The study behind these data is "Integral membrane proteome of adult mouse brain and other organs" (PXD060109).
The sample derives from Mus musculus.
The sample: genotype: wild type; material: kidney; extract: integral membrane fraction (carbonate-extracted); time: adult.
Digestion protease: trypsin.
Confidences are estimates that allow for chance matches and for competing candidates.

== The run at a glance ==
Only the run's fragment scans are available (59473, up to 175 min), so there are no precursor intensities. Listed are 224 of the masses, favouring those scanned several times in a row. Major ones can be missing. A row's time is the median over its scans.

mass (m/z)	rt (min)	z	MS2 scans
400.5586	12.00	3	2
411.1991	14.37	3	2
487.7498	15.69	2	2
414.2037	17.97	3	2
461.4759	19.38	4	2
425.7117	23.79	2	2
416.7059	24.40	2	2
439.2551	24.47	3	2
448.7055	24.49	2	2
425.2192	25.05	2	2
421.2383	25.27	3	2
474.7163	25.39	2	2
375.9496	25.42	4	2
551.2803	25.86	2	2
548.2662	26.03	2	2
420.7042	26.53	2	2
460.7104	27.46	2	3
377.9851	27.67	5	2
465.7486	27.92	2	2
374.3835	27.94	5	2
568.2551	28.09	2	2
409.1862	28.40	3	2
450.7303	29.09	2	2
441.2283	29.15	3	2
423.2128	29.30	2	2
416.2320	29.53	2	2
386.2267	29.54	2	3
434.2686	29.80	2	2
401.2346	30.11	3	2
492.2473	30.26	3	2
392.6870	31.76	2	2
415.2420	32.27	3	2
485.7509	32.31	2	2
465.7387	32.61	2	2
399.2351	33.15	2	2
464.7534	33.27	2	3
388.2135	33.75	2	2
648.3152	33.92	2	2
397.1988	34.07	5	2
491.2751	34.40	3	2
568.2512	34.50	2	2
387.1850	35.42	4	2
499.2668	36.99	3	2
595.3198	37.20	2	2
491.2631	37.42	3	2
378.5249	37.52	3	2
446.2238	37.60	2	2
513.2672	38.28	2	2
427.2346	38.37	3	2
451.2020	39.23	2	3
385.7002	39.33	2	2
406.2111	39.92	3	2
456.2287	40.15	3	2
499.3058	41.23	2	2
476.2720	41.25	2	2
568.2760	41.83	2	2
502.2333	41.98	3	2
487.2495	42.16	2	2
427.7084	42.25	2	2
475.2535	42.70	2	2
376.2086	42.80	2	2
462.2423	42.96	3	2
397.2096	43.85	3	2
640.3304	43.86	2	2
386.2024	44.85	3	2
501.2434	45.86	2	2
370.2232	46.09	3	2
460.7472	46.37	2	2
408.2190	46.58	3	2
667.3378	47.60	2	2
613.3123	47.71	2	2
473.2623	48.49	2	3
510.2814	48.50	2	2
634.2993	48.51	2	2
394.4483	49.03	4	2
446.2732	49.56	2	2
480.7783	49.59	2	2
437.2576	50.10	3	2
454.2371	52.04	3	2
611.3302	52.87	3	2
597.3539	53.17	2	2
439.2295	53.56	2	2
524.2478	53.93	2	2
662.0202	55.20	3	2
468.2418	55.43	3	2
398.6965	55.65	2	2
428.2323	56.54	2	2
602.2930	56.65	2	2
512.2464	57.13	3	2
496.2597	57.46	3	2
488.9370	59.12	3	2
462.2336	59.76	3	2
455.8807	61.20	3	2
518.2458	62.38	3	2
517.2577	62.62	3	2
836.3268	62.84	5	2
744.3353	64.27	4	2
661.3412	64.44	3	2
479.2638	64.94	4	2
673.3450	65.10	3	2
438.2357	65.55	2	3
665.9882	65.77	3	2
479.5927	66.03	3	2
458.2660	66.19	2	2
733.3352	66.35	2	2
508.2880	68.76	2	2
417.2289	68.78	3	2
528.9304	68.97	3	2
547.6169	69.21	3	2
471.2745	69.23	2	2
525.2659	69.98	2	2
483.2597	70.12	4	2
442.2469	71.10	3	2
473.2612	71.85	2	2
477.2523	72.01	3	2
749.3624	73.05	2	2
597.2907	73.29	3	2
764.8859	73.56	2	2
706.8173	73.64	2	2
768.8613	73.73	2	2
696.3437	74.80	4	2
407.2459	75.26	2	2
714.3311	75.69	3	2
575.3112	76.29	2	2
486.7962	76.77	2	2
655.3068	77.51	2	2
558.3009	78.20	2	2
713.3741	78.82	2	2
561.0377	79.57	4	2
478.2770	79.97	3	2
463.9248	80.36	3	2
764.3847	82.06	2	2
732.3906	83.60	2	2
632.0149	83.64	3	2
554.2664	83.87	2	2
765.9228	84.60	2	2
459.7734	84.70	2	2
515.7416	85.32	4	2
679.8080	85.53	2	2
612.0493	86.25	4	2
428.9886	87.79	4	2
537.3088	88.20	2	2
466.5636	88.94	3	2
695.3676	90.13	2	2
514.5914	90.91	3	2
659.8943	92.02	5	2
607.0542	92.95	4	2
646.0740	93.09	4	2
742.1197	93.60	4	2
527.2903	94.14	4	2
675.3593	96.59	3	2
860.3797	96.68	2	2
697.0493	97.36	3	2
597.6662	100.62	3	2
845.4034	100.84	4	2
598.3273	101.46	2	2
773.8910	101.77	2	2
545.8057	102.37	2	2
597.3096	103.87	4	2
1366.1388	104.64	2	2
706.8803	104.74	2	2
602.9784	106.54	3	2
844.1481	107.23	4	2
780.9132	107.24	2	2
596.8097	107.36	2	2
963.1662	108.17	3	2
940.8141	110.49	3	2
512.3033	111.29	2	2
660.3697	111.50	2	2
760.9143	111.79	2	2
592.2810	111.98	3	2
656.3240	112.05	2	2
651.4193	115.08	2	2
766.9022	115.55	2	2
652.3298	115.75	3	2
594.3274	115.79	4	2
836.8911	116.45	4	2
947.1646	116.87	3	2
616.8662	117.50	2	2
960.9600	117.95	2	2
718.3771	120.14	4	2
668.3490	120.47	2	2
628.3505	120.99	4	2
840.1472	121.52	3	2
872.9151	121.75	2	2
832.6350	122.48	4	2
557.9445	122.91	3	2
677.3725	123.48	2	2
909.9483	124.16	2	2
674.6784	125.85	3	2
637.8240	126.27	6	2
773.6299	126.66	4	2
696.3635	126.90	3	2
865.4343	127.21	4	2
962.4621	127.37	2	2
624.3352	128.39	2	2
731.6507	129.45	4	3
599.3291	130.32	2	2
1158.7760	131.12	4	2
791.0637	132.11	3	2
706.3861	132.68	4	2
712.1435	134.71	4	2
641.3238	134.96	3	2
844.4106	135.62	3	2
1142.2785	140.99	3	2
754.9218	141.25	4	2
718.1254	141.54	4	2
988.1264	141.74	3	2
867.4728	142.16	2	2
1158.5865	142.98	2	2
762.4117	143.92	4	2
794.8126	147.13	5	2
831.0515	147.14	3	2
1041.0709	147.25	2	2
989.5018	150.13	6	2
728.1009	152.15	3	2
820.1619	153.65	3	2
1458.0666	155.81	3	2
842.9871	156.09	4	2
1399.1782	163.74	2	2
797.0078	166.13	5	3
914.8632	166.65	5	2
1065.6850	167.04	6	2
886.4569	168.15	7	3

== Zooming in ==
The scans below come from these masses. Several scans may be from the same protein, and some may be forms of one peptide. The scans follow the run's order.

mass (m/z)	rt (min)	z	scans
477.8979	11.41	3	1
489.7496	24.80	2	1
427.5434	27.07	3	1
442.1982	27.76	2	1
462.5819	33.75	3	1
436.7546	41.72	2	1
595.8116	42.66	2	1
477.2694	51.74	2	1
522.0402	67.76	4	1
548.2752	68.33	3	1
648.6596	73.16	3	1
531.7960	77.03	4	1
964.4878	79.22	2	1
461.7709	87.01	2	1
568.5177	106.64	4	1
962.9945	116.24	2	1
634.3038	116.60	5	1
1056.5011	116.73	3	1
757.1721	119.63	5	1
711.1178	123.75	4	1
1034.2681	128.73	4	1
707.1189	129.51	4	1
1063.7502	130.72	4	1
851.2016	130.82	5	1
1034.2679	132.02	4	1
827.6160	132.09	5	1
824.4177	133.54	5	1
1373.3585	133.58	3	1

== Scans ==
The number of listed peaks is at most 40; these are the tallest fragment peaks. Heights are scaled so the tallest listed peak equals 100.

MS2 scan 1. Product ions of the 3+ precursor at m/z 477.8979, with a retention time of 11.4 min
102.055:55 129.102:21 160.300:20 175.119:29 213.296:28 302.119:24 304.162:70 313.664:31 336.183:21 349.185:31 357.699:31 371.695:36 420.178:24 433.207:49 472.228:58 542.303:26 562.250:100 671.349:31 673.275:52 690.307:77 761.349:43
Peptide: RKEQEAQEEER, 0.99
Protein: LIM domain only 7 (Lmo7, F6VG99)
Labelled peaks: 102.055 (imm. E) | 175.119 (y1) | 304.162 (y2) | 336.183 (b5++) | 371.695 (b6++) | 433.207 (y3) | 472.228 (precursor-NH3+++) | 542.303 (b4) | 562.250 (y4) | 671.349 (b5) | 673.275 (y5-NH3) | 690.307 (y5) | 761.349 (y6)

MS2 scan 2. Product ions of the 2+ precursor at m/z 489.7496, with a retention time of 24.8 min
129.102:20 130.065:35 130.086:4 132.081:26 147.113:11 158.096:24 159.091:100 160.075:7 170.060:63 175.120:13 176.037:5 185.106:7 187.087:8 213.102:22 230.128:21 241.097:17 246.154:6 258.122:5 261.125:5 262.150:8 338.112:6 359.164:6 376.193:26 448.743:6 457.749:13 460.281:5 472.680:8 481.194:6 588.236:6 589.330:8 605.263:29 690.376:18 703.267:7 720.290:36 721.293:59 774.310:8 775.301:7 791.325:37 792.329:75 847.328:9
Peptide: (+27.99)-M(+15.99)LTEQGKK, 0.40
Protein: NAD(P) transhydrogenase, mitochondrial (Nnt, Q61941), if the peptide is right
Labelled peaks: 129.102 (y1-H2O) | 130.086 (y1-NH3) | 147.113 (y1) | 176.037 (b1) | 261.125 (a2) | 457.749 (precursor-CH4SO++) | 589.330 (y5) | 690.376 (y6)

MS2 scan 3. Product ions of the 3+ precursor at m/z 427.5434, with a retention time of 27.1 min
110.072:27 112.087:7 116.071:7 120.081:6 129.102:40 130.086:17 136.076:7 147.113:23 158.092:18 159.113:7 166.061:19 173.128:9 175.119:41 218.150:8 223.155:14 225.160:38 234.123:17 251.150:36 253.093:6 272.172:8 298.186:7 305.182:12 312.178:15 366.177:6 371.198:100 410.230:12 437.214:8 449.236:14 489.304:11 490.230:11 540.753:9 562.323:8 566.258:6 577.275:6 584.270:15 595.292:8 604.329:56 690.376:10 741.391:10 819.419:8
Peptide: LSTC(+57.02)EQLHHR, 0.99
Protein: Phosphatidylinositol N-acetylglucosaminyltransferase subunit Q (Pigq, Q9QYT7)
Labelled peaks: 110.072 (imm. H) | 112.087 (imm. R-NH3) | 158.092 (y1-NH3) | 173.128 (a2) | 175.119 (y1) | 312.178 (y2) | 449.236 (y3) | 490.230 (y7++) | 540.753 (y8++) | 562.323 (y4) | 584.270 (y9++) | 690.376 (y5) | 819.419 (y6)
Probable second peptide in the scan: LHDALSAK (2+), giving 147.113 (y1) | 218.150 (y2) | 251.150 (b2) | 305.182 (y3) | 366.177 (b3) | 437.214 (b4) | 489.304 (y5) | 604.329 (y6) | 741.391 (y7)

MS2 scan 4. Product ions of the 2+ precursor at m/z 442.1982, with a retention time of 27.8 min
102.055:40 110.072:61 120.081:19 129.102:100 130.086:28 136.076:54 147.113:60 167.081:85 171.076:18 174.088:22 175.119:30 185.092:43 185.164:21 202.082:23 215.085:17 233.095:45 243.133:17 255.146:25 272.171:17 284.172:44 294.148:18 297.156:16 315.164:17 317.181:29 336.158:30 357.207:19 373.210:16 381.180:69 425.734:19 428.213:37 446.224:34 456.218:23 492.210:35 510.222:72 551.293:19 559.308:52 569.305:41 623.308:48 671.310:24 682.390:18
Peptide: EMIESM(+15.99)K, 0.99
Protein: NAD(P) transhydrogenase, mitochondrial (Nnt, Q61941)
Labelled peaks: 102.055 (a1) | 129.102 (y1-H2O) | 130.086 (y1-NH3) | 147.113 (y1) | 233.095 (a2) | 294.148 (y2) | 317.181 (y3-CH4SO) | 381.180 (y3) | 446.224 (y4-CH4SO) | 492.210 (y4-H2O) | 510.222 (y4) | 559.308 (y5-CH4SO) | 623.308 (y5)

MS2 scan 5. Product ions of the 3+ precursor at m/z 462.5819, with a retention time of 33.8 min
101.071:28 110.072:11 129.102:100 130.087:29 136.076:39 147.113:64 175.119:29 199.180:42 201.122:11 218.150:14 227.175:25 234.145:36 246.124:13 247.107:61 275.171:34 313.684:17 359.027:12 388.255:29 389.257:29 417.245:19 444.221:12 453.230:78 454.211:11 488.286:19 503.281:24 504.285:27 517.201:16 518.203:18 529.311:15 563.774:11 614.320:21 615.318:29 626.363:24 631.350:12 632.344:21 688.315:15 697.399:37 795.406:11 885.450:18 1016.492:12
Peptide: unassigned

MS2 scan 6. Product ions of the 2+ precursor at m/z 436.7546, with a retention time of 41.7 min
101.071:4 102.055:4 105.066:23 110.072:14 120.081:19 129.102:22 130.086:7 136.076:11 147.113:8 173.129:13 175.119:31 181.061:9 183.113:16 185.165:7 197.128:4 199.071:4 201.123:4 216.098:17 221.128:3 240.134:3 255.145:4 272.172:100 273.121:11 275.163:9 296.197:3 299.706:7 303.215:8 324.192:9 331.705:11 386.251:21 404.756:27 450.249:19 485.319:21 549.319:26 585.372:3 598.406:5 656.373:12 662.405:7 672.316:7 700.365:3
Peptide: (-17.03)-QVIVM(+15.99)KR, 0.99
Protein: NAD(P) transhydrogenase, mitochondrial (Nnt, Q61941)
Labelled peaks: 101.071 (imm. Q) | 175.119 (y1) | 183.113 (a2) | 275.163 (y4++) | 296.197 (a3) | 299.706 (y5-CH4SO++) | 303.215 (y2) | 324.192 (b3) | 331.705 (y5++) | 386.251 (y3-CH4SO) | 404.756 (precursor-CH4SO++) | 450.249 (y3) | 485.319 (y4-CH4SO) | 549.319 (y4) | 598.406 (y5-CH4SO) | 662.405 (y5)

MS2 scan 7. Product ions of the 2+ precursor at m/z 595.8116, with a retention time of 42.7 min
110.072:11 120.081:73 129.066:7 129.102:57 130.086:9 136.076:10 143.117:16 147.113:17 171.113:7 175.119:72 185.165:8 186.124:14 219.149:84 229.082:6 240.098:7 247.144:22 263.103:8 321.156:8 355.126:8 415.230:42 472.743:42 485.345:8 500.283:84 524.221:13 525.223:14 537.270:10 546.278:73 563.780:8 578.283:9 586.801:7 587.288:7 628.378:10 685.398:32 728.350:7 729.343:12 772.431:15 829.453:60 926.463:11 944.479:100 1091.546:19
Peptide: no peptide assigned

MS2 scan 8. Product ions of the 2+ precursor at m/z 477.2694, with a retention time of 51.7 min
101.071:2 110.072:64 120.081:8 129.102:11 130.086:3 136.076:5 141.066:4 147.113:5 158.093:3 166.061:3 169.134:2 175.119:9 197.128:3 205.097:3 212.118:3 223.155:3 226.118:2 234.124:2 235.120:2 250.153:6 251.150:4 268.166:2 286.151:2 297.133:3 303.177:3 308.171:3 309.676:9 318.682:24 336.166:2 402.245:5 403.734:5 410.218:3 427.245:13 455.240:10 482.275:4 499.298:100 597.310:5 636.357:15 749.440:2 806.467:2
Peptide: FGIHPVAGR, 0.99
Protein: NAD(P) transhydrogenase, mitochondrial (Nnt, Q61941)
Labelled peaks: 110.072 (imm. H) | 120.081 (imm. F) | 158.093 (y1-NH3) | 169.134 (int. PV-CO) | 175.119 (y1) | 197.128 (int. PV) | 205.097 (b2) | 223.155 (int. IH-CO) | 235.120 (int. HP) | 250.153 (y5++) | 251.150 (int. IH) | 268.166 (int. PVA) | 286.151 (y3-NH3) | 303.177 (y3) | 308.171 (int. GIH) | 318.682 (y6++) | 402.245 (y4) | 403.734 (y8++) | 427.245 (a4) | 455.240 (b4) | 482.275 (y5-NH3) | 499.298 (y5) | 636.357 (y6) | 749.440 (y7) | 806.467 (y8)

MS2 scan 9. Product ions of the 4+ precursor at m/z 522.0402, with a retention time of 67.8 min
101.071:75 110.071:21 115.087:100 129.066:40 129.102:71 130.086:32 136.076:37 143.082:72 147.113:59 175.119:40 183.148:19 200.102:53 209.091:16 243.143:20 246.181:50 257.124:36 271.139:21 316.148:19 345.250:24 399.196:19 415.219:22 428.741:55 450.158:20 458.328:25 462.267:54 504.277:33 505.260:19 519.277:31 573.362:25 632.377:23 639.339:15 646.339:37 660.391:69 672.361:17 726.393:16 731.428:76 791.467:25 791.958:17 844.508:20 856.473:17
Peptide: AAGAQIQGMK(+57.02)EVLASDLVVK, 0.50; AAGAQIQGMKE(+57.02)VLASDLVVK, 0.10
These differ only in where the modification sits.
Protein: NAD(P) transhydrogenase, mitochondrial (Nnt, Q61941), if the peptide is right
Labelled peaks for the leading candidate: 101.071 (imm. Q) | 115.087 (a2) | 129.066 (int. AG) | 129.102 (y1-H2O) | 130.086 (y1-NH3) | 143.082 (b2) | 147.113 (y1) | 200.102 (b3) | 243.143 (a4) | 246.181 (y2) | 257.124 (int. GAQ) | 271.139 (b4) | 316.148 (int. SDL) | 345.250 (y3) | 399.196 (b5) | 415.219 (int. SDLV) | 458.328 (y4) | 504.277 (y19++++) | 573.362 (y5) | 660.391 (y6) | 731.428 (y7) | 844.508 (y8)

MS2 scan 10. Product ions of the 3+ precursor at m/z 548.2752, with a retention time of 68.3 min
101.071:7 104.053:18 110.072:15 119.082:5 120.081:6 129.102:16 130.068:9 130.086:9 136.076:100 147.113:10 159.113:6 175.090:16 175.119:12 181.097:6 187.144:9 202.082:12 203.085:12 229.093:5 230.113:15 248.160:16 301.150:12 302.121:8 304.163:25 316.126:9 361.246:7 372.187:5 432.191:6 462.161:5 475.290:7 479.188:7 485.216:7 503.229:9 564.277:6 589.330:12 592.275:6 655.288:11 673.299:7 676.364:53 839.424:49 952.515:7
Peptide: MATQASTLYSNNITK, 0.99
Protein: NAD(P) transhydrogenase, mitochondrial (Nnt, Q61941)
Labelled peaks: 101.071 (imm. Q) | 104.053 (imm. M) | 129.102 (y1-H2O) | 130.086 (y1-NH3) | 136.076 (imm. Y) | 147.113 (y1) | 175.090 (a2) | 202.082 (int. SN) | 203.085 (b2) | 229.093 (int. NN) | 230.113 (int. TQ) | 248.160 (y2) | 301.150 (int. ATQ) | 316.126 (int. SNN) | 361.246 (y3) | 372.187 (int. ATQA) | 432.191 (b4) | 475.290 (y4) | 479.188 (int. YSNN) | 485.216 (b5-H2O) | 503.229 (b5) | 589.330 (y5) | 673.299 (b7-H2O) | 676.364 (y6) | 839.424 (y7) | 952.515 (y8)

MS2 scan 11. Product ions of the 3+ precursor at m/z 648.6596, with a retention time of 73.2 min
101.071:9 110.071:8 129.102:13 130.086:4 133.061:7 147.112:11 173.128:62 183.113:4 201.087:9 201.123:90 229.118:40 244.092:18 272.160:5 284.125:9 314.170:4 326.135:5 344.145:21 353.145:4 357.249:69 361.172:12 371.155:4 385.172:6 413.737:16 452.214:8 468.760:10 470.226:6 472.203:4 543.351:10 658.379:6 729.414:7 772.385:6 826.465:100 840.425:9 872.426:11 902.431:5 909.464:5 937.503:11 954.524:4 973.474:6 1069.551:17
Peptide: TVAELEAEKAGTVSM(+15.99)YTK, 0.90
Protein: NAD(P) transhydrogenase, mitochondrial (Nnt, Q61941)
Labelled peaks: 129.102 (y1-H2O) | 130.086 (y1-NH3) | 147.112 (y1) | 173.128 (a2) | 183.113 (b2-H2O) | 201.123 (b2) | 272.160 (b3) | 314.170 (int. AEL) | 772.385 (y14++) | 840.425 (y16-CH4SO++) | 872.426 (y16++) | 902.431 (y8) | 909.464 (y9-CH4SO)
Probable second peptide in the scan: DLDQPADSVPLK (2+), giving 229.118 (b2) | 344.145 (b3) | 357.249 (y3) | 472.203 (b4) | 543.351 (y5) | 658.379 (y6) | 729.414 (y7) | 826.465 (y8) | 954.524 (y9) | 1069.551 (y10)

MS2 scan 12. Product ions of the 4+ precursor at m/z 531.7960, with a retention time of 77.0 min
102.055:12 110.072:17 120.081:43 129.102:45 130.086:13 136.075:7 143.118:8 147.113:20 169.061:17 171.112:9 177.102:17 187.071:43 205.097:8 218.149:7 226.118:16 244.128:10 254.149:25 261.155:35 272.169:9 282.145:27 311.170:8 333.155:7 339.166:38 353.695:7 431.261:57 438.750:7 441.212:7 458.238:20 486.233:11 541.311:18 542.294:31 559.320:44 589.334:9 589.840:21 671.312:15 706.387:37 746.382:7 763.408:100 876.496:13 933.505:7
Peptide: no peptide assigned
A peptide near this m/z would explain some peaks: EGLGFQGLNK (2+), giving 147.113 (y1) | 187.071 (b2) | 261.155 (y2) | 431.261 (y4) | 559.320 (y5) | 706.387 (y6) | 763.408 (y7) | 876.496 (y8)

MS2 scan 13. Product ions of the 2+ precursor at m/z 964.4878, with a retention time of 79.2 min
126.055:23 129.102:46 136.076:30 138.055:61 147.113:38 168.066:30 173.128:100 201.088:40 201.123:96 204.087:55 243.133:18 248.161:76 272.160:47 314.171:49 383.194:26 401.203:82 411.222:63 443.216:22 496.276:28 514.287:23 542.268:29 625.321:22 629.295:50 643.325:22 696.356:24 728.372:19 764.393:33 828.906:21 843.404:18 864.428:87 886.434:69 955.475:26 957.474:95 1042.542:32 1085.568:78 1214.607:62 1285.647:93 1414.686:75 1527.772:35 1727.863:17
Relative to scan 11, the neutral mass is about 16.00 Da lighter. Recurring here: scan 11's b2, b3 and y1. Moved by the same mass, divided by the ion's charge: that scan's y8 to 886.434, y14++ to 764.393, y16++ to 864.428.
Peptide: TVAELEAEKAGTVSMYTK, 0.99
Protein: NAD(P) transhydrogenase, mitochondrial (Nnt, Q61941)
Labelled peaks: 129.102 (y1-H2O) | 136.076 (imm. Y) | 147.113 (y1) | 173.128 (a2) | 201.088 (int. AE) | 201.123 (b2) | 243.133 (int. EL) | 248.161 (y2) | 272.160 (b3) | 314.171 (int. AEL) | 383.194 (b4-H2O) | 401.203 (b4) | 411.222 (y3) | 443.216 (int. AELE) | 496.276 (b5-H2O) | 514.287 (b5) | 542.268 (y4) | 625.321 (b6-H2O) | 629.295 (y5) | 643.325 (b6) | 696.356 (b7-H2O) | 728.372 (y6) | 764.393 (y14++) | 828.906 (y15++) | 843.404 (b8) | 864.428 (y16++) | 886.434 (y8) | 955.475 (precursor-H2O++) | 957.474 (y9) | 1042.542 (b10) | 1085.568 (y10) | 1214.607 (y11) | 1285.647 (y12) | 1414.686 (y13) | 1527.772 (y14) | 1727.863 (y16)

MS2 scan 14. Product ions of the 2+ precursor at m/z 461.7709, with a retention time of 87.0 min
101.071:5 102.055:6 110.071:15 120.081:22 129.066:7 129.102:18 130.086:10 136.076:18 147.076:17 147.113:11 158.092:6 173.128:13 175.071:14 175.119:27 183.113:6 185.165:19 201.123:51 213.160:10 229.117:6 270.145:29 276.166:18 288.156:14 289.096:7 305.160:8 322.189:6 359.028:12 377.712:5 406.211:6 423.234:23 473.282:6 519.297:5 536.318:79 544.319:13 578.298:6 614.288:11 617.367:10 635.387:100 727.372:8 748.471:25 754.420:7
Peptide: SSIVLTFR, 0.99
Protein: Solute carrier family 25 member 44 (Slc25a44, Q8BGF9)
Labelled peaks: 120.081 (imm. F) | 147.076 (a2) | 158.092 (y1-NH3) | 173.128 (int. SI-CO) | 175.071 (b2) | 175.119 (y1) | 183.113 (int. SI-H2O) | 185.165 (int. IV-CO) | 201.123 (int. SI) | 213.160 (int. IV) | 270.145 (b3-H2O) | 288.156 (b3) | 305.160 (y2-NH3) | 322.189 (y2) | 406.211 (y3-NH3) | 423.234 (y3) | 519.297 (y4-NH3) | 536.318 (y4) | 635.387 (y5) | 748.471 (y6)

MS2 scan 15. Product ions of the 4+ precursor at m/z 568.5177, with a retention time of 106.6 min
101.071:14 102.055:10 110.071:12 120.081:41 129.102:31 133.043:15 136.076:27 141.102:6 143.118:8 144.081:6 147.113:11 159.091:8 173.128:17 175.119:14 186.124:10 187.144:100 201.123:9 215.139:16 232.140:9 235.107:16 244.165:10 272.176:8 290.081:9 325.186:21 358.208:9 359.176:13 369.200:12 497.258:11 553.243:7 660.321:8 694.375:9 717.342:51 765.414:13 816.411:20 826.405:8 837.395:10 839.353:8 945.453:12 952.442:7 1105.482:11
Peptide: TLDFGKFDEIC(+57.02)EVGYQHGR, 0.99
Protein: Patatin-like phospholipase domain-containing protein 7 (Pnpla7, A2AJ88)
Labelled peaks: 101.071 (imm. Q) | 102.055 (imm. E) | 110.071 (imm. H) | 120.081 (imm. F) | 133.043 (imm. C(cam)) | 136.076 (imm. Y) | 175.119 (y1) | 186.124 (int. GK) | 187.144 (a2) | 215.139 (b2) | 232.140 (y2) | 290.081 (int. C(+57.02)E) | 359.176 (y6++) | 369.200 (y3) | 497.258 (y4) | 553.243 (y9++) | 660.321 (y5) | 717.342 (y6) | 816.411 (y7) | 945.453 (y8) | 1105.482 (y9)

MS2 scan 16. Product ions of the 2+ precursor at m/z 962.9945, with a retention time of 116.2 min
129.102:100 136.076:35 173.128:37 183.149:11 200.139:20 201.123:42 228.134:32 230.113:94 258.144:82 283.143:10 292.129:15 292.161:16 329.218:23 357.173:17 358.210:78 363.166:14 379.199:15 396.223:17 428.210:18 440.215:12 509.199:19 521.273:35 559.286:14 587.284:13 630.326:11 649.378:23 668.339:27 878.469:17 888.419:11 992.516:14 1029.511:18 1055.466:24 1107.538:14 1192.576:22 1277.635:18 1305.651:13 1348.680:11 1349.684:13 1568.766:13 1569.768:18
Peptide: SLGVGYAAVDNPIFYKPN, 0.99
Protein: NAD(P) transhydrogenase, mitochondrial (Nnt, Q61941)
Labelled peaks: 136.076 (imm. Y) | 173.128 (a2) | 201.123 (b2) | 230.113 (y2) | 258.144 (b3) | 292.129 (int. GYA) | 357.173 (int. AAVD) | 358.210 (y3) | 363.166 (int. GYAA) | 396.223 (b5-H2O) | 440.215 (int. DNPI) | 521.273 (y4) | 559.286 (b6-H2O) | 630.326 (b7-H2O) | 668.339 (y5) | 878.469 (y7) | 992.516 (y8) | 1029.511 (b11-H2O) | 1107.538 (y9) | 1277.635 (y11) | 1348.680 (y12) | 1349.684 (y12 M+1) | 1568.766 (y14) | 1569.768 (y14 M+1)

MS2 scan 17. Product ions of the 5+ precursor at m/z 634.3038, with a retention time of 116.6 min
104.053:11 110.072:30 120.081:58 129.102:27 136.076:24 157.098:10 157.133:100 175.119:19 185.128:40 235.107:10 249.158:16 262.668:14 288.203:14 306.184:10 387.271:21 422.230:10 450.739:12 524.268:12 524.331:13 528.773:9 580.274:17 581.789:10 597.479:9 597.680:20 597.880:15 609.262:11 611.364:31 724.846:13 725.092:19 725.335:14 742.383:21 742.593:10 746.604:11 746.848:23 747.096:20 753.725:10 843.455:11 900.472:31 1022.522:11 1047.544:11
Peptide: AISPDKDNFHFEVKDDFDFGTMSHVIR, 0.90
Protein: NAD(P) transhydrogenase, mitochondrial (Nnt, Q61941)
Labelled peaks: 104.053 (imm. M) | 110.072 (imm. H) | 120.081 (imm. F) | 157.133 (a2) | 175.119 (y1) | 185.128 (b2) | 262.668 (y4++) | 288.203 (y2) | 306.184 (y5++) | 387.271 (y3) | 422.230 (y7++) | 450.739 (y8++) | 524.331 (y4) | 581.789 (y10++) | 597.479 (y25^5) | 597.680 (y25^5 M+1) | 597.880 (y25^5 M+2) | 611.364 (y5) | 843.455 (y7) | 900.472 (y8) | 1047.544 (y9)

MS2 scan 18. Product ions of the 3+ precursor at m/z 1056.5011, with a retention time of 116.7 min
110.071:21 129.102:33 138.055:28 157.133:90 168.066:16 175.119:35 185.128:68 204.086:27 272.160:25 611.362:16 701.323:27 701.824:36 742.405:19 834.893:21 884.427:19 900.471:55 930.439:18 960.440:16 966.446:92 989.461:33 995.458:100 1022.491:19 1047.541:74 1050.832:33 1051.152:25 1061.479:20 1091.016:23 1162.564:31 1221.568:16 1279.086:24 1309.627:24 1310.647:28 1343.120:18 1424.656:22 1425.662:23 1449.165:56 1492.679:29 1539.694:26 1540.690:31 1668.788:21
Same neutral mass as scan 17, in a different charge state and at about the same time. Shared peaks include that scan's b2, y1, y5, y8 and y9.
Peptide: AISPDKDNFHFEVKDDFDFGTMSHVIR, 0.90
Protein: NAD(P) transhydrogenase, mitochondrial (Nnt, Q61941)
Labelled peaks: 110.071 (imm. H) | 157.133 (a2) | 175.119 (y1) | 185.128 (b2) | 272.160 (b3) | 611.362 (y5) | 701.323 (b12++) | 701.824 (b12++ M+1) | 742.405 (y6) | 900.471 (y8) | 1047.541 (y9) | 1050.832 (precursor-NH3+++) | 1162.564 (y10) | 1309.627 (y11) | 1424.656 (y12) | 1425.662 (y12 M+1) | 1539.694 (y13) | 1540.690 (y13 M+1)

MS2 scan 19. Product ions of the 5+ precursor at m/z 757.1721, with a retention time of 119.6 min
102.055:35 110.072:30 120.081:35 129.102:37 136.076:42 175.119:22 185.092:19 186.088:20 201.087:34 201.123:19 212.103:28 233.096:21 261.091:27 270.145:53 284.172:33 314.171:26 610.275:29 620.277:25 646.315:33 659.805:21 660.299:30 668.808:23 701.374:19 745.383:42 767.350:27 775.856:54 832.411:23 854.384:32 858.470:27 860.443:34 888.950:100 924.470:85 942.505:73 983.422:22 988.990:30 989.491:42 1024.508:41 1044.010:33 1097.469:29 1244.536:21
Peptide: EMIESM(+15.99)KEGSVVVDLAAEAGGNFETTKPGELYVHK, 0.85
Protein: NAD(P) transhydrogenase, mitochondrial (Nnt, Q61941)
Labelled peaks: 102.055 (a1) | 110.072 (imm. H) | 120.081 (imm. F) | 129.102 (y1-H2O) | 136.076 (imm. Y) | 186.088 (int. AGG) | 201.087 (int. AE) | 233.096 (a2) | 261.091 (b2) | 284.172 (y2) | 314.171 (int. VVD) | 610.275 (b11-H2O++) | 659.805 (b12-H2O++) | 660.299 (b12-NH3++) | 668.808 (b12++) | 701.374 (y12++) | 767.350 (b14-NH3++) | 775.856 (b14++) | 860.443 (y15++) | 888.950 (y16++) | 924.470 (y17++) | 942.505 (y8) | 988.990 (y18++) | 989.491 (y18++ M+1) | 1024.508 (y19++)

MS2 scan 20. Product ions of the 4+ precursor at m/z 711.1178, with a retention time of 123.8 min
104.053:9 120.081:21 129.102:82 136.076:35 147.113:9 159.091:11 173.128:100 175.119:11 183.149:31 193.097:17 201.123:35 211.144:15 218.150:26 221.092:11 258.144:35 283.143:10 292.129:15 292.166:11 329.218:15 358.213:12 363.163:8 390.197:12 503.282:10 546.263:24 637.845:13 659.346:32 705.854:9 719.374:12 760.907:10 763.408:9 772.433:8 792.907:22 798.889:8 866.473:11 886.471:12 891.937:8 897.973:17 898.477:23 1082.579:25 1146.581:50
Relative to scan 16, the neutral mass is about 916.47 Da heavier. Shared peaks include scan 16's b2 and b3. Moved by the same mass: scan 16's y2 to 1146.581 (y11 here).
Peptide: SLGVGYAAVDNPIFYKPNTAM(+15.99)LLGDAK, 0.90
Protein: NAD(P) transhydrogenase, mitochondrial (Nnt, Q61941)
Labelled peaks: 104.053 (imm. M) | 120.081 (imm. F) | 129.102 (y1-H2O) | 136.076 (imm. Y) | 147.113 (y1) | 173.128 (a2) | 183.149 (int. PI-CO) | 193.097 (int. GY-CO) | 201.123 (b2) | 211.144 (int. PI) | 218.150 (y2) | 221.092 (int. GY) | 258.144 (b3) | 292.129 (int. GYA) | 292.166 (int. YK) | 358.213 (int. PIF) | 390.197 (y4) | 503.282 (y5) | 637.845 (y12++) | 719.374 (b8) | 760.907 (y14-CH4SO++) | 763.408 (y7) | 792.907 (y14++) | 897.973 (y16++) | 898.477 (y16++ M+1) | 1082.579 (y11-CH4SO) | 1146.581 (y11)
Probable second peptide in the scan: EKFSPLTANLM(+15.99)NLLAENGR (3+), giving 175.119 (y1) | 546.263 (y5) | 659.346 (y6) | 772.433 (y7) | 886.471 (y8)

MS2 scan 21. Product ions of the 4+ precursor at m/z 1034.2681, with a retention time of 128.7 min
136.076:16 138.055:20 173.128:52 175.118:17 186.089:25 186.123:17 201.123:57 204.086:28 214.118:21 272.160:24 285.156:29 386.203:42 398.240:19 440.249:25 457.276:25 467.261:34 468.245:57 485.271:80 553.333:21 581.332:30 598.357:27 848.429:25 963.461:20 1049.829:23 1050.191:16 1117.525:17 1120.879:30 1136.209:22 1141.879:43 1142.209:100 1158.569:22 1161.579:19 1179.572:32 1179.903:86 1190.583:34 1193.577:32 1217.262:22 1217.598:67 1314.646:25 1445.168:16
Peptide: SLANVILGGYGTTSTAGGKPMEISGTHTEINLDNAVEM(+15.99)IR, 0.90
Protein: NAD(P) transhydrogenase, mitochondrial (Nnt, Q61941)
Labelled peaks: 136.076 (imm. Y) | 173.128 (a2) | 175.118 (y1) | 186.089 (int. AN) | 186.123 (int. GK) | 201.123 (b2) | 214.118 (int. NV) | 272.160 (b3) | 285.156 (int. ANV) | 386.203 (b4) | 398.240 (int. LANV) | 457.276 (a5) | 467.261 (b5-H2O) | 468.245 (b5-NH3) | 485.271 (b5) | 581.332 (b6-NH3) | 598.357 (b6) | 848.429 (y7) | 963.461 (y8) | 1141.879 (y33+++) | 1142.209 (y33+++ M+1) | 1161.579 (y21-CH4SO++) | 1179.572 (y34+++) | 1179.903 (y34+++ M+1) | 1190.583 (y10) | 1193.577 (y21++) | 1217.262 (y35+++) | 1217.598 (y35+++ M+1) | 1314.646 (y24++)

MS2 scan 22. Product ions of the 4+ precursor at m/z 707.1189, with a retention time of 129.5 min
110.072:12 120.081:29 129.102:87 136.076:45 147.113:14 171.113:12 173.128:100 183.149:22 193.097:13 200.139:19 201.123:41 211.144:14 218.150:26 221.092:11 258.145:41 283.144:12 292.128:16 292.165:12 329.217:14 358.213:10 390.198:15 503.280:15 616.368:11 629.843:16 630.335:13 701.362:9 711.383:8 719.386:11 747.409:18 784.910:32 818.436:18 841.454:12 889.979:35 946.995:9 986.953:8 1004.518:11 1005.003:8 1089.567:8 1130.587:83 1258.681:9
Against scan 20, this peptide measures about 16.00 Da lighter. Shared peaks include scan 20's b2, b3, y1, y2, y4 and y5. Shifted by that mass, divided by the ion's charge: that scan's y7 to 747.409, y11 to 1130.587, y12++ to 629.843, y14++ to 784.910, y16++ to 889.979.
Peptide: SLGVGYAAVDNPIFYKPNTAMLLGDAK, 0.99
Protein: NAD(P) transhydrogenase, mitochondrial (Nnt, Q61941)
Labelled peaks: 120.081 (imm. F) | 129.102 (y1-H2O) | 136.076 (imm. Y) | 147.113 (y1) | 171.113 (int. LG) | 173.128 (a2) | 183.149 (int. PI-CO) | 193.097 (int. GY-CO) | 200.139 (y2-H2O) | 201.123 (b2) | 211.144 (int. PI) | 218.150 (y2) | 221.092 (int. GY) | 258.145 (b3) | 292.128 (int. GYA) | 292.165 (int. YK) | 358.213 (int. PIF) | 390.198 (y4) | 503.280 (y5) | 616.368 (y6) | 629.843 (y12++) | 701.362 (b8-H2O) | 711.383 (y13++) | 747.409 (y7) | 784.910 (y14++) | 818.436 (b9) | 841.454 (y15++) | 889.979 (y16++) | 946.995 (y17++) | 1004.518 (b19++) | 1089.567 (y20++) | 1130.587 (y11) | 1258.681 (y12)

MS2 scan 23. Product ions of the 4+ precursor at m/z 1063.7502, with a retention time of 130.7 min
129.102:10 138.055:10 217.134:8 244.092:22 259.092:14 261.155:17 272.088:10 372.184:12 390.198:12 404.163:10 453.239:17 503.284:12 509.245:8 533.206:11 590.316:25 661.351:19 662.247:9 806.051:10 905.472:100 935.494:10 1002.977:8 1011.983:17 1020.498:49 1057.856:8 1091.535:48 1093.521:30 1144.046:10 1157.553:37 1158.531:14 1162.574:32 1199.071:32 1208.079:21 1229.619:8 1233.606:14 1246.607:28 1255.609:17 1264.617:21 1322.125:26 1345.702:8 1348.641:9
Peptide: GGELPLRPDFFGPSQEHSAYQTIDSSSDAAADPFASLENK, 0.99
Protein: Type-1 angiotensin II receptor-associated protein (Agtrap, Q9WVK0)
Labelled peaks: 129.102 (y1-H2O) | 244.092 (b3) | 261.155 (y2) | 372.184 (y3-H2O) | 390.198 (y3) | 453.239 (y8++) | 503.284 (y4) | 590.316 (y5) | 661.351 (y6) | 905.472 (y8) | 935.494 (b9) | 1002.977 (b19-H2O++) | 1011.983 (b19++) | 1020.498 (y9) | 1091.535 (y10) | 1093.521 (b20++) | 1157.553 (b21++) | 1162.574 (y11) | 1199.071 (b22-H2O++) | 1208.079 (b22++) | 1229.619 (b11) | 1233.606 (y12) | 1255.609 (b23-H2O++) | 1264.617 (b23++) | 1322.125 (b24++) | 1348.641 (y13)

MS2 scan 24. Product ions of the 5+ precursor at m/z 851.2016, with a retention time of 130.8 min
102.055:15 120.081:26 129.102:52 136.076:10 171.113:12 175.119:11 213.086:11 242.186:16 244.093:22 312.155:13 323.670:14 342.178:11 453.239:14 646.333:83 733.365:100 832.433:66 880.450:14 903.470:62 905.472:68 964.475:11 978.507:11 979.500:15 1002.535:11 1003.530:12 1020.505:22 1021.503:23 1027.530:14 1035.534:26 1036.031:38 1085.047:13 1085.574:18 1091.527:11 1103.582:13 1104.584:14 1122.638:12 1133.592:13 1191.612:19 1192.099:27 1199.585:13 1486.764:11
The same neutral mass as scan 23, in a different charge state and at about the same time. Shared peaks include that scan's b3, y8, y8++, y9 and y10.
Peptide: GGELPLRPDFFGPSQEHSAYQTIDSSSDAAADPFASLENK, 0.60
Protein: Type-1 angiotensin II receptor-associated protein (Agtrap, Q9WVK0), if the peptide is right
Labelled peaks: 102.055 (imm. E) | 120.081 (imm. F) | 129.102 (y1-H2O) | 136.076 (imm. Y) | 244.093 (b3) | 453.239 (y8++) | 905.472 (y8) | 1020.505 (y9) | 1021.503 (y9 M+1) | 1091.527 (y10)
Probable second peptide in the scan: LKPPFPADVGVFGC(+57.02)PTTVANVETVAVSPTIC(+57.02)R (4+), giving 175.119 (y1) | 242.186 (b2) | 646.333 (y5) | 733.365 (y6) | 832.433 (y7) | 903.470 (y8) | 1002.535 (y9) | 1103.582 (y10)

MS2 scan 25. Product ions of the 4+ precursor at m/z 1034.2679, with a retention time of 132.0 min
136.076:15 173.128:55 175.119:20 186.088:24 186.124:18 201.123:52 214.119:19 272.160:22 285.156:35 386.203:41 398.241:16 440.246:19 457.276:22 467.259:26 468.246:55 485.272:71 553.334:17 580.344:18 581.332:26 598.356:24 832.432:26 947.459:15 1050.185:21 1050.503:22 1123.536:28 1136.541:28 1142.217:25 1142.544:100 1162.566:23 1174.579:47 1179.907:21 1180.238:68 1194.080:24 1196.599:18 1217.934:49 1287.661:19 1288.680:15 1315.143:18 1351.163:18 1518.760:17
The same precursor as scan 21, but 3 min later. A modification may sit on another residue here, which would move the fragments between the two sites. Recurring here: scan 21's b2, b3, b4, b5, b6 and y1.
Peptide: SLANVILGGYGTTSTAGGKPM(+15.99)EISGTHTEINLDNAVEMIR, 0.90
Protein: NAD(P) transhydrogenase, mitochondrial (Nnt, Q61941)
Labelled peaks: 136.076 (imm. Y) | 173.128 (a2) | 175.119 (y1) | 186.088 (int. AN) | 186.124 (int. GK) | 201.123 (b2) | 214.119 (int. NV) | 272.160 (b3) | 285.156 (int. ANV) | 386.203 (b4) | 398.241 (int. LANV) | 457.276 (a5) | 467.259 (b5-H2O) | 468.246 (b5-NH3) | 485.272 (b5) | 580.344 (b6-H2O) | 581.332 (b6-NH3) | 598.356 (b6) | 832.432 (y7) | 947.459 (y8) | 1136.541 (y20-NH3++) | 1174.579 (y10) | 1287.661 (y11) | 1351.163 (b28-NH3++)

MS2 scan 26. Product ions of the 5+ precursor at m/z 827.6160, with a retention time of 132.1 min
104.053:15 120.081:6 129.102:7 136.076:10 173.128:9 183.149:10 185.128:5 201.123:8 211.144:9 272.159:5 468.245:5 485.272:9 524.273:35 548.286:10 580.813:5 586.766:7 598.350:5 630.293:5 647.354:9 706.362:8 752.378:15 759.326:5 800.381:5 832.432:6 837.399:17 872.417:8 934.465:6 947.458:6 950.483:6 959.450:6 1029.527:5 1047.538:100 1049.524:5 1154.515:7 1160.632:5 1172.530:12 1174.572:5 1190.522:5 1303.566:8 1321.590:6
The same neutral mass as scan 21, at another charge, but 3 min later. A modification may sit on another residue here, which would move the fragments between the two sites. Shared peaks include scan 21's b2, b3, b5 and b6.
Peptide: SLANVILGGYGTTSTAGGKPM(+15.99)EISGTHTEINLDNAVEMIR, 0.90
Protein: NAD(P) transhydrogenase, mitochondrial (Nnt, Q61941)
Labelled peaks: 104.053 (imm. M) | 136.076 (imm. Y) | 173.128 (a2) | 201.123 (b2) | 272.159 (b3) | 468.245 (b5-NH3) | 485.272 (b5) | 548.286 (y4) | 598.350 (b6) | 647.354 (y5) | 832.432 (y7) | 947.458 (y8) | 1174.572 (y10)

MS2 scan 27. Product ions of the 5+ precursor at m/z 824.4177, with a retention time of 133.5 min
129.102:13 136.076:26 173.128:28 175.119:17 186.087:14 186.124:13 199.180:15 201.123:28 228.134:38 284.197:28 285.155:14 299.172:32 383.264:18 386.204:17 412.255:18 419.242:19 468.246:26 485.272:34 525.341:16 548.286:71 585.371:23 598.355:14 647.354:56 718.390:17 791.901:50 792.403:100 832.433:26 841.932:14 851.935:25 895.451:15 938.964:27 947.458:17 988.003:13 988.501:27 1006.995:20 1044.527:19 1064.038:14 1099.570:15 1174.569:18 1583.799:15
Relative to scan 25, this peptide measures about 15.99 Da lighter. The peaks in common include scan 25's b2, b4, b5, b6, y1, y7 and y8.
Peptide: SLANVILGGYGTTSTAGGKPMEISGTHTEINLDNAVEMIR, 0.90
Protein: NAD(P) transhydrogenase, mitochondrial (Nnt, Q61941)
Labelled peaks: 136.076 (imm. Y) | 173.128 (a2) | 175.119 (y1) | 186.087 (int. AN) | 186.124 (int. GK) | 201.123 (b2) | 284.197 (int. ILG) | 285.155 (int. ANV) | 383.264 (int. VILG) | 386.204 (b4) | 419.242 (y3) | 468.246 (b5-NH3) | 485.272 (b5) | 548.286 (y4) | 598.355 (b6) | 647.354 (y5) | 718.390 (y6) | 832.433 (y7) | 947.458 (y8) | 1044.527 (b22-H2O++)
Probable second peptide in the scan: VQALIYPALQALDTNVPSQQEGSHFPVLTR (4+), giving 228.134 (b2) | 299.172 (b3) | 412.255 (b4) | 525.341 (b5) | 585.371 (y5)

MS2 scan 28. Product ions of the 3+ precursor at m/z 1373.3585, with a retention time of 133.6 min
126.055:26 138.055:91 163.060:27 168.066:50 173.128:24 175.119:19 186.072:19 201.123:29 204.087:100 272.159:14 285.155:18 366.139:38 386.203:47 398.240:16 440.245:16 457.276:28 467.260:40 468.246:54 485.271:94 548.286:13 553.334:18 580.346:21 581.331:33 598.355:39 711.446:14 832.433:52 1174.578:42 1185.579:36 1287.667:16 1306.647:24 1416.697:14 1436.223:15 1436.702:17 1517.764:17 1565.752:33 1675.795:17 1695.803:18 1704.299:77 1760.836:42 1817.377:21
Same neutral mass as scan 27, in a different charge state and at about the same time. The peaks in common include that scan's b2, b4, b5, b6, y1, y4 and y7.
Peptide: SLANVILGGYGTTSTAGGKPMEISGTHTEINLDNAVEMIR, 0.90
Protein: NAD(P) transhydrogenase, mitochondrial (Nnt, Q61941)
Labelled peaks: 173.128 (a2) | 175.119 (y1) | 201.123 (b2) | 272.159 (b3) | 285.155 (int. ANV) | 386.203 (b4) | 398.240 (int. LANV) | 457.276 (a5) | 467.260 (b5-H2O) | 468.246 (b5-NH3) | 485.271 (b5) | 548.286 (y4) | 580.346 (b6-H2O) | 581.331 (b6-NH3) | 598.355 (b6) | 711.446 (b7) | 832.433 (y7) | 1174.578 (y10) | 1185.579 (y21++) | 1287.667 (y11) | 1306.647 (y24++) | 1416.697 (y12) | 1436.223 (y27++) | 1517.764 (y13) | 1565.752 (y30++) | 1675.795 (y32++) | 1695.803 (y33-NH3++) | 1704.299 (y33++) | 1760.836 (y34++) | 1817.377 (y35++)

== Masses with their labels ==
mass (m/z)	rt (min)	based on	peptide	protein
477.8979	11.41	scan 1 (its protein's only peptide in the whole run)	RKEQEAQEEER	Lmo7 (rests on one peptide)
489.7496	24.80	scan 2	(+27.99)-M(+15.99)LTEQGKK (only a guess)	Nnt, if the peptide is right
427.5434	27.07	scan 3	LSTC(+57.02)EQLHHR	Pigq
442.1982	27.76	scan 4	EMIESM(+15.99)K	Nnt
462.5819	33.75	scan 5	unknown	-
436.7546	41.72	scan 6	(-17.03)-QVIVM(+15.99)KR	Nnt
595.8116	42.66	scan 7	unknown	-
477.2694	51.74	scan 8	FGIHPVAGR	Nnt
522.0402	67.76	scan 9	AAGAQIQGMK(+57.02)EVLASDLVVK (only a guess)	Nnt, if the peptide is right
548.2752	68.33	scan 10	MATQASTLYSNNITK	Nnt
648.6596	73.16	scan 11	TVAELEAEKAGTVSM(+15.99)YTK	Nnt
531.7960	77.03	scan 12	unknown	-
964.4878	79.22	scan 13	TVAELEAEKAGTVSMYTK	Nnt
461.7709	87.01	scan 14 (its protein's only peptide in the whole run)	SSIVLTFR	Slc25a44 (rests on one peptide)
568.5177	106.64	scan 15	TLDFGKFDEIC(+57.02)EVGYQHGR	Pnpla7
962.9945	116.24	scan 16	SLGVGYAAVDNPIFYKPN	Nnt
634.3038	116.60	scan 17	AISPDKDNFHFEVKDDFDFGTMSHVIR	Nnt
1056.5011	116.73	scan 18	AISPDKDNFHFEVKDDFDFGTMSHVIR	Nnt
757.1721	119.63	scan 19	EMIESM(+15.99)KEGSVVVDLAAEAGGNFETTKPGELYVHK	Nnt
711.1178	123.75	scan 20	SLGVGYAAVDNPIFYKPNTAM(+15.99)LLGDAK	Nnt
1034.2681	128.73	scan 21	SLANVILGGYGTTSTAGGKPMEISGTHTEINLDNAVEM(+15.99)IR	Nnt
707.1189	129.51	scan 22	SLGVGYAAVDNPIFYKPNTAMLLGDAK	Nnt
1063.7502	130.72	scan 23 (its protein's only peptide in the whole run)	GGELPLRPDFFGPSQEHSAYQTIDSSSDAAADPFASLENK	Agtrap (rests on one peptide)
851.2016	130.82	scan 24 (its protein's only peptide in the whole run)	GGELPLRPDFFGPSQEHSAYQTIDSSSDAAADPFASLENK (uncertain)	Agtrap, if the peptide is right (rests on one peptide)
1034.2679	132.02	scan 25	SLANVILGGYGTTSTAGGKPM(+15.99)EISGTHTEINLDNAVEMIR	Nnt
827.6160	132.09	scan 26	SLANVILGGYGTTSTAGGKPM(+15.99)EISGTHTEINLDNAVEMIR	Nnt
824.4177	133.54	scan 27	SLANVILGGYGTTSTAGGKPMEISGTHTEINLDNAVEMIR	Nnt
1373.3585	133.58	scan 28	SLANVILGGYGTTSTAGGKPMEISGTHTEINLDNAVEMIR	Nnt

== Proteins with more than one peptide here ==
- Scans 4, 6, 8, 10, 11, 13, 16, 17, 18, 19, 20, 21, 22, 25, 26, 27 and 28: 10 peptides of NAD(P) transhydrogenase, mitochondrial (Nnt, Q61941). These scans cover residues 332-366, 380-394, 398-424, 454-471, 883-922, 960-968 and 1037-1070 of its 1086 residues. Scans 2 and 9 may belong here too.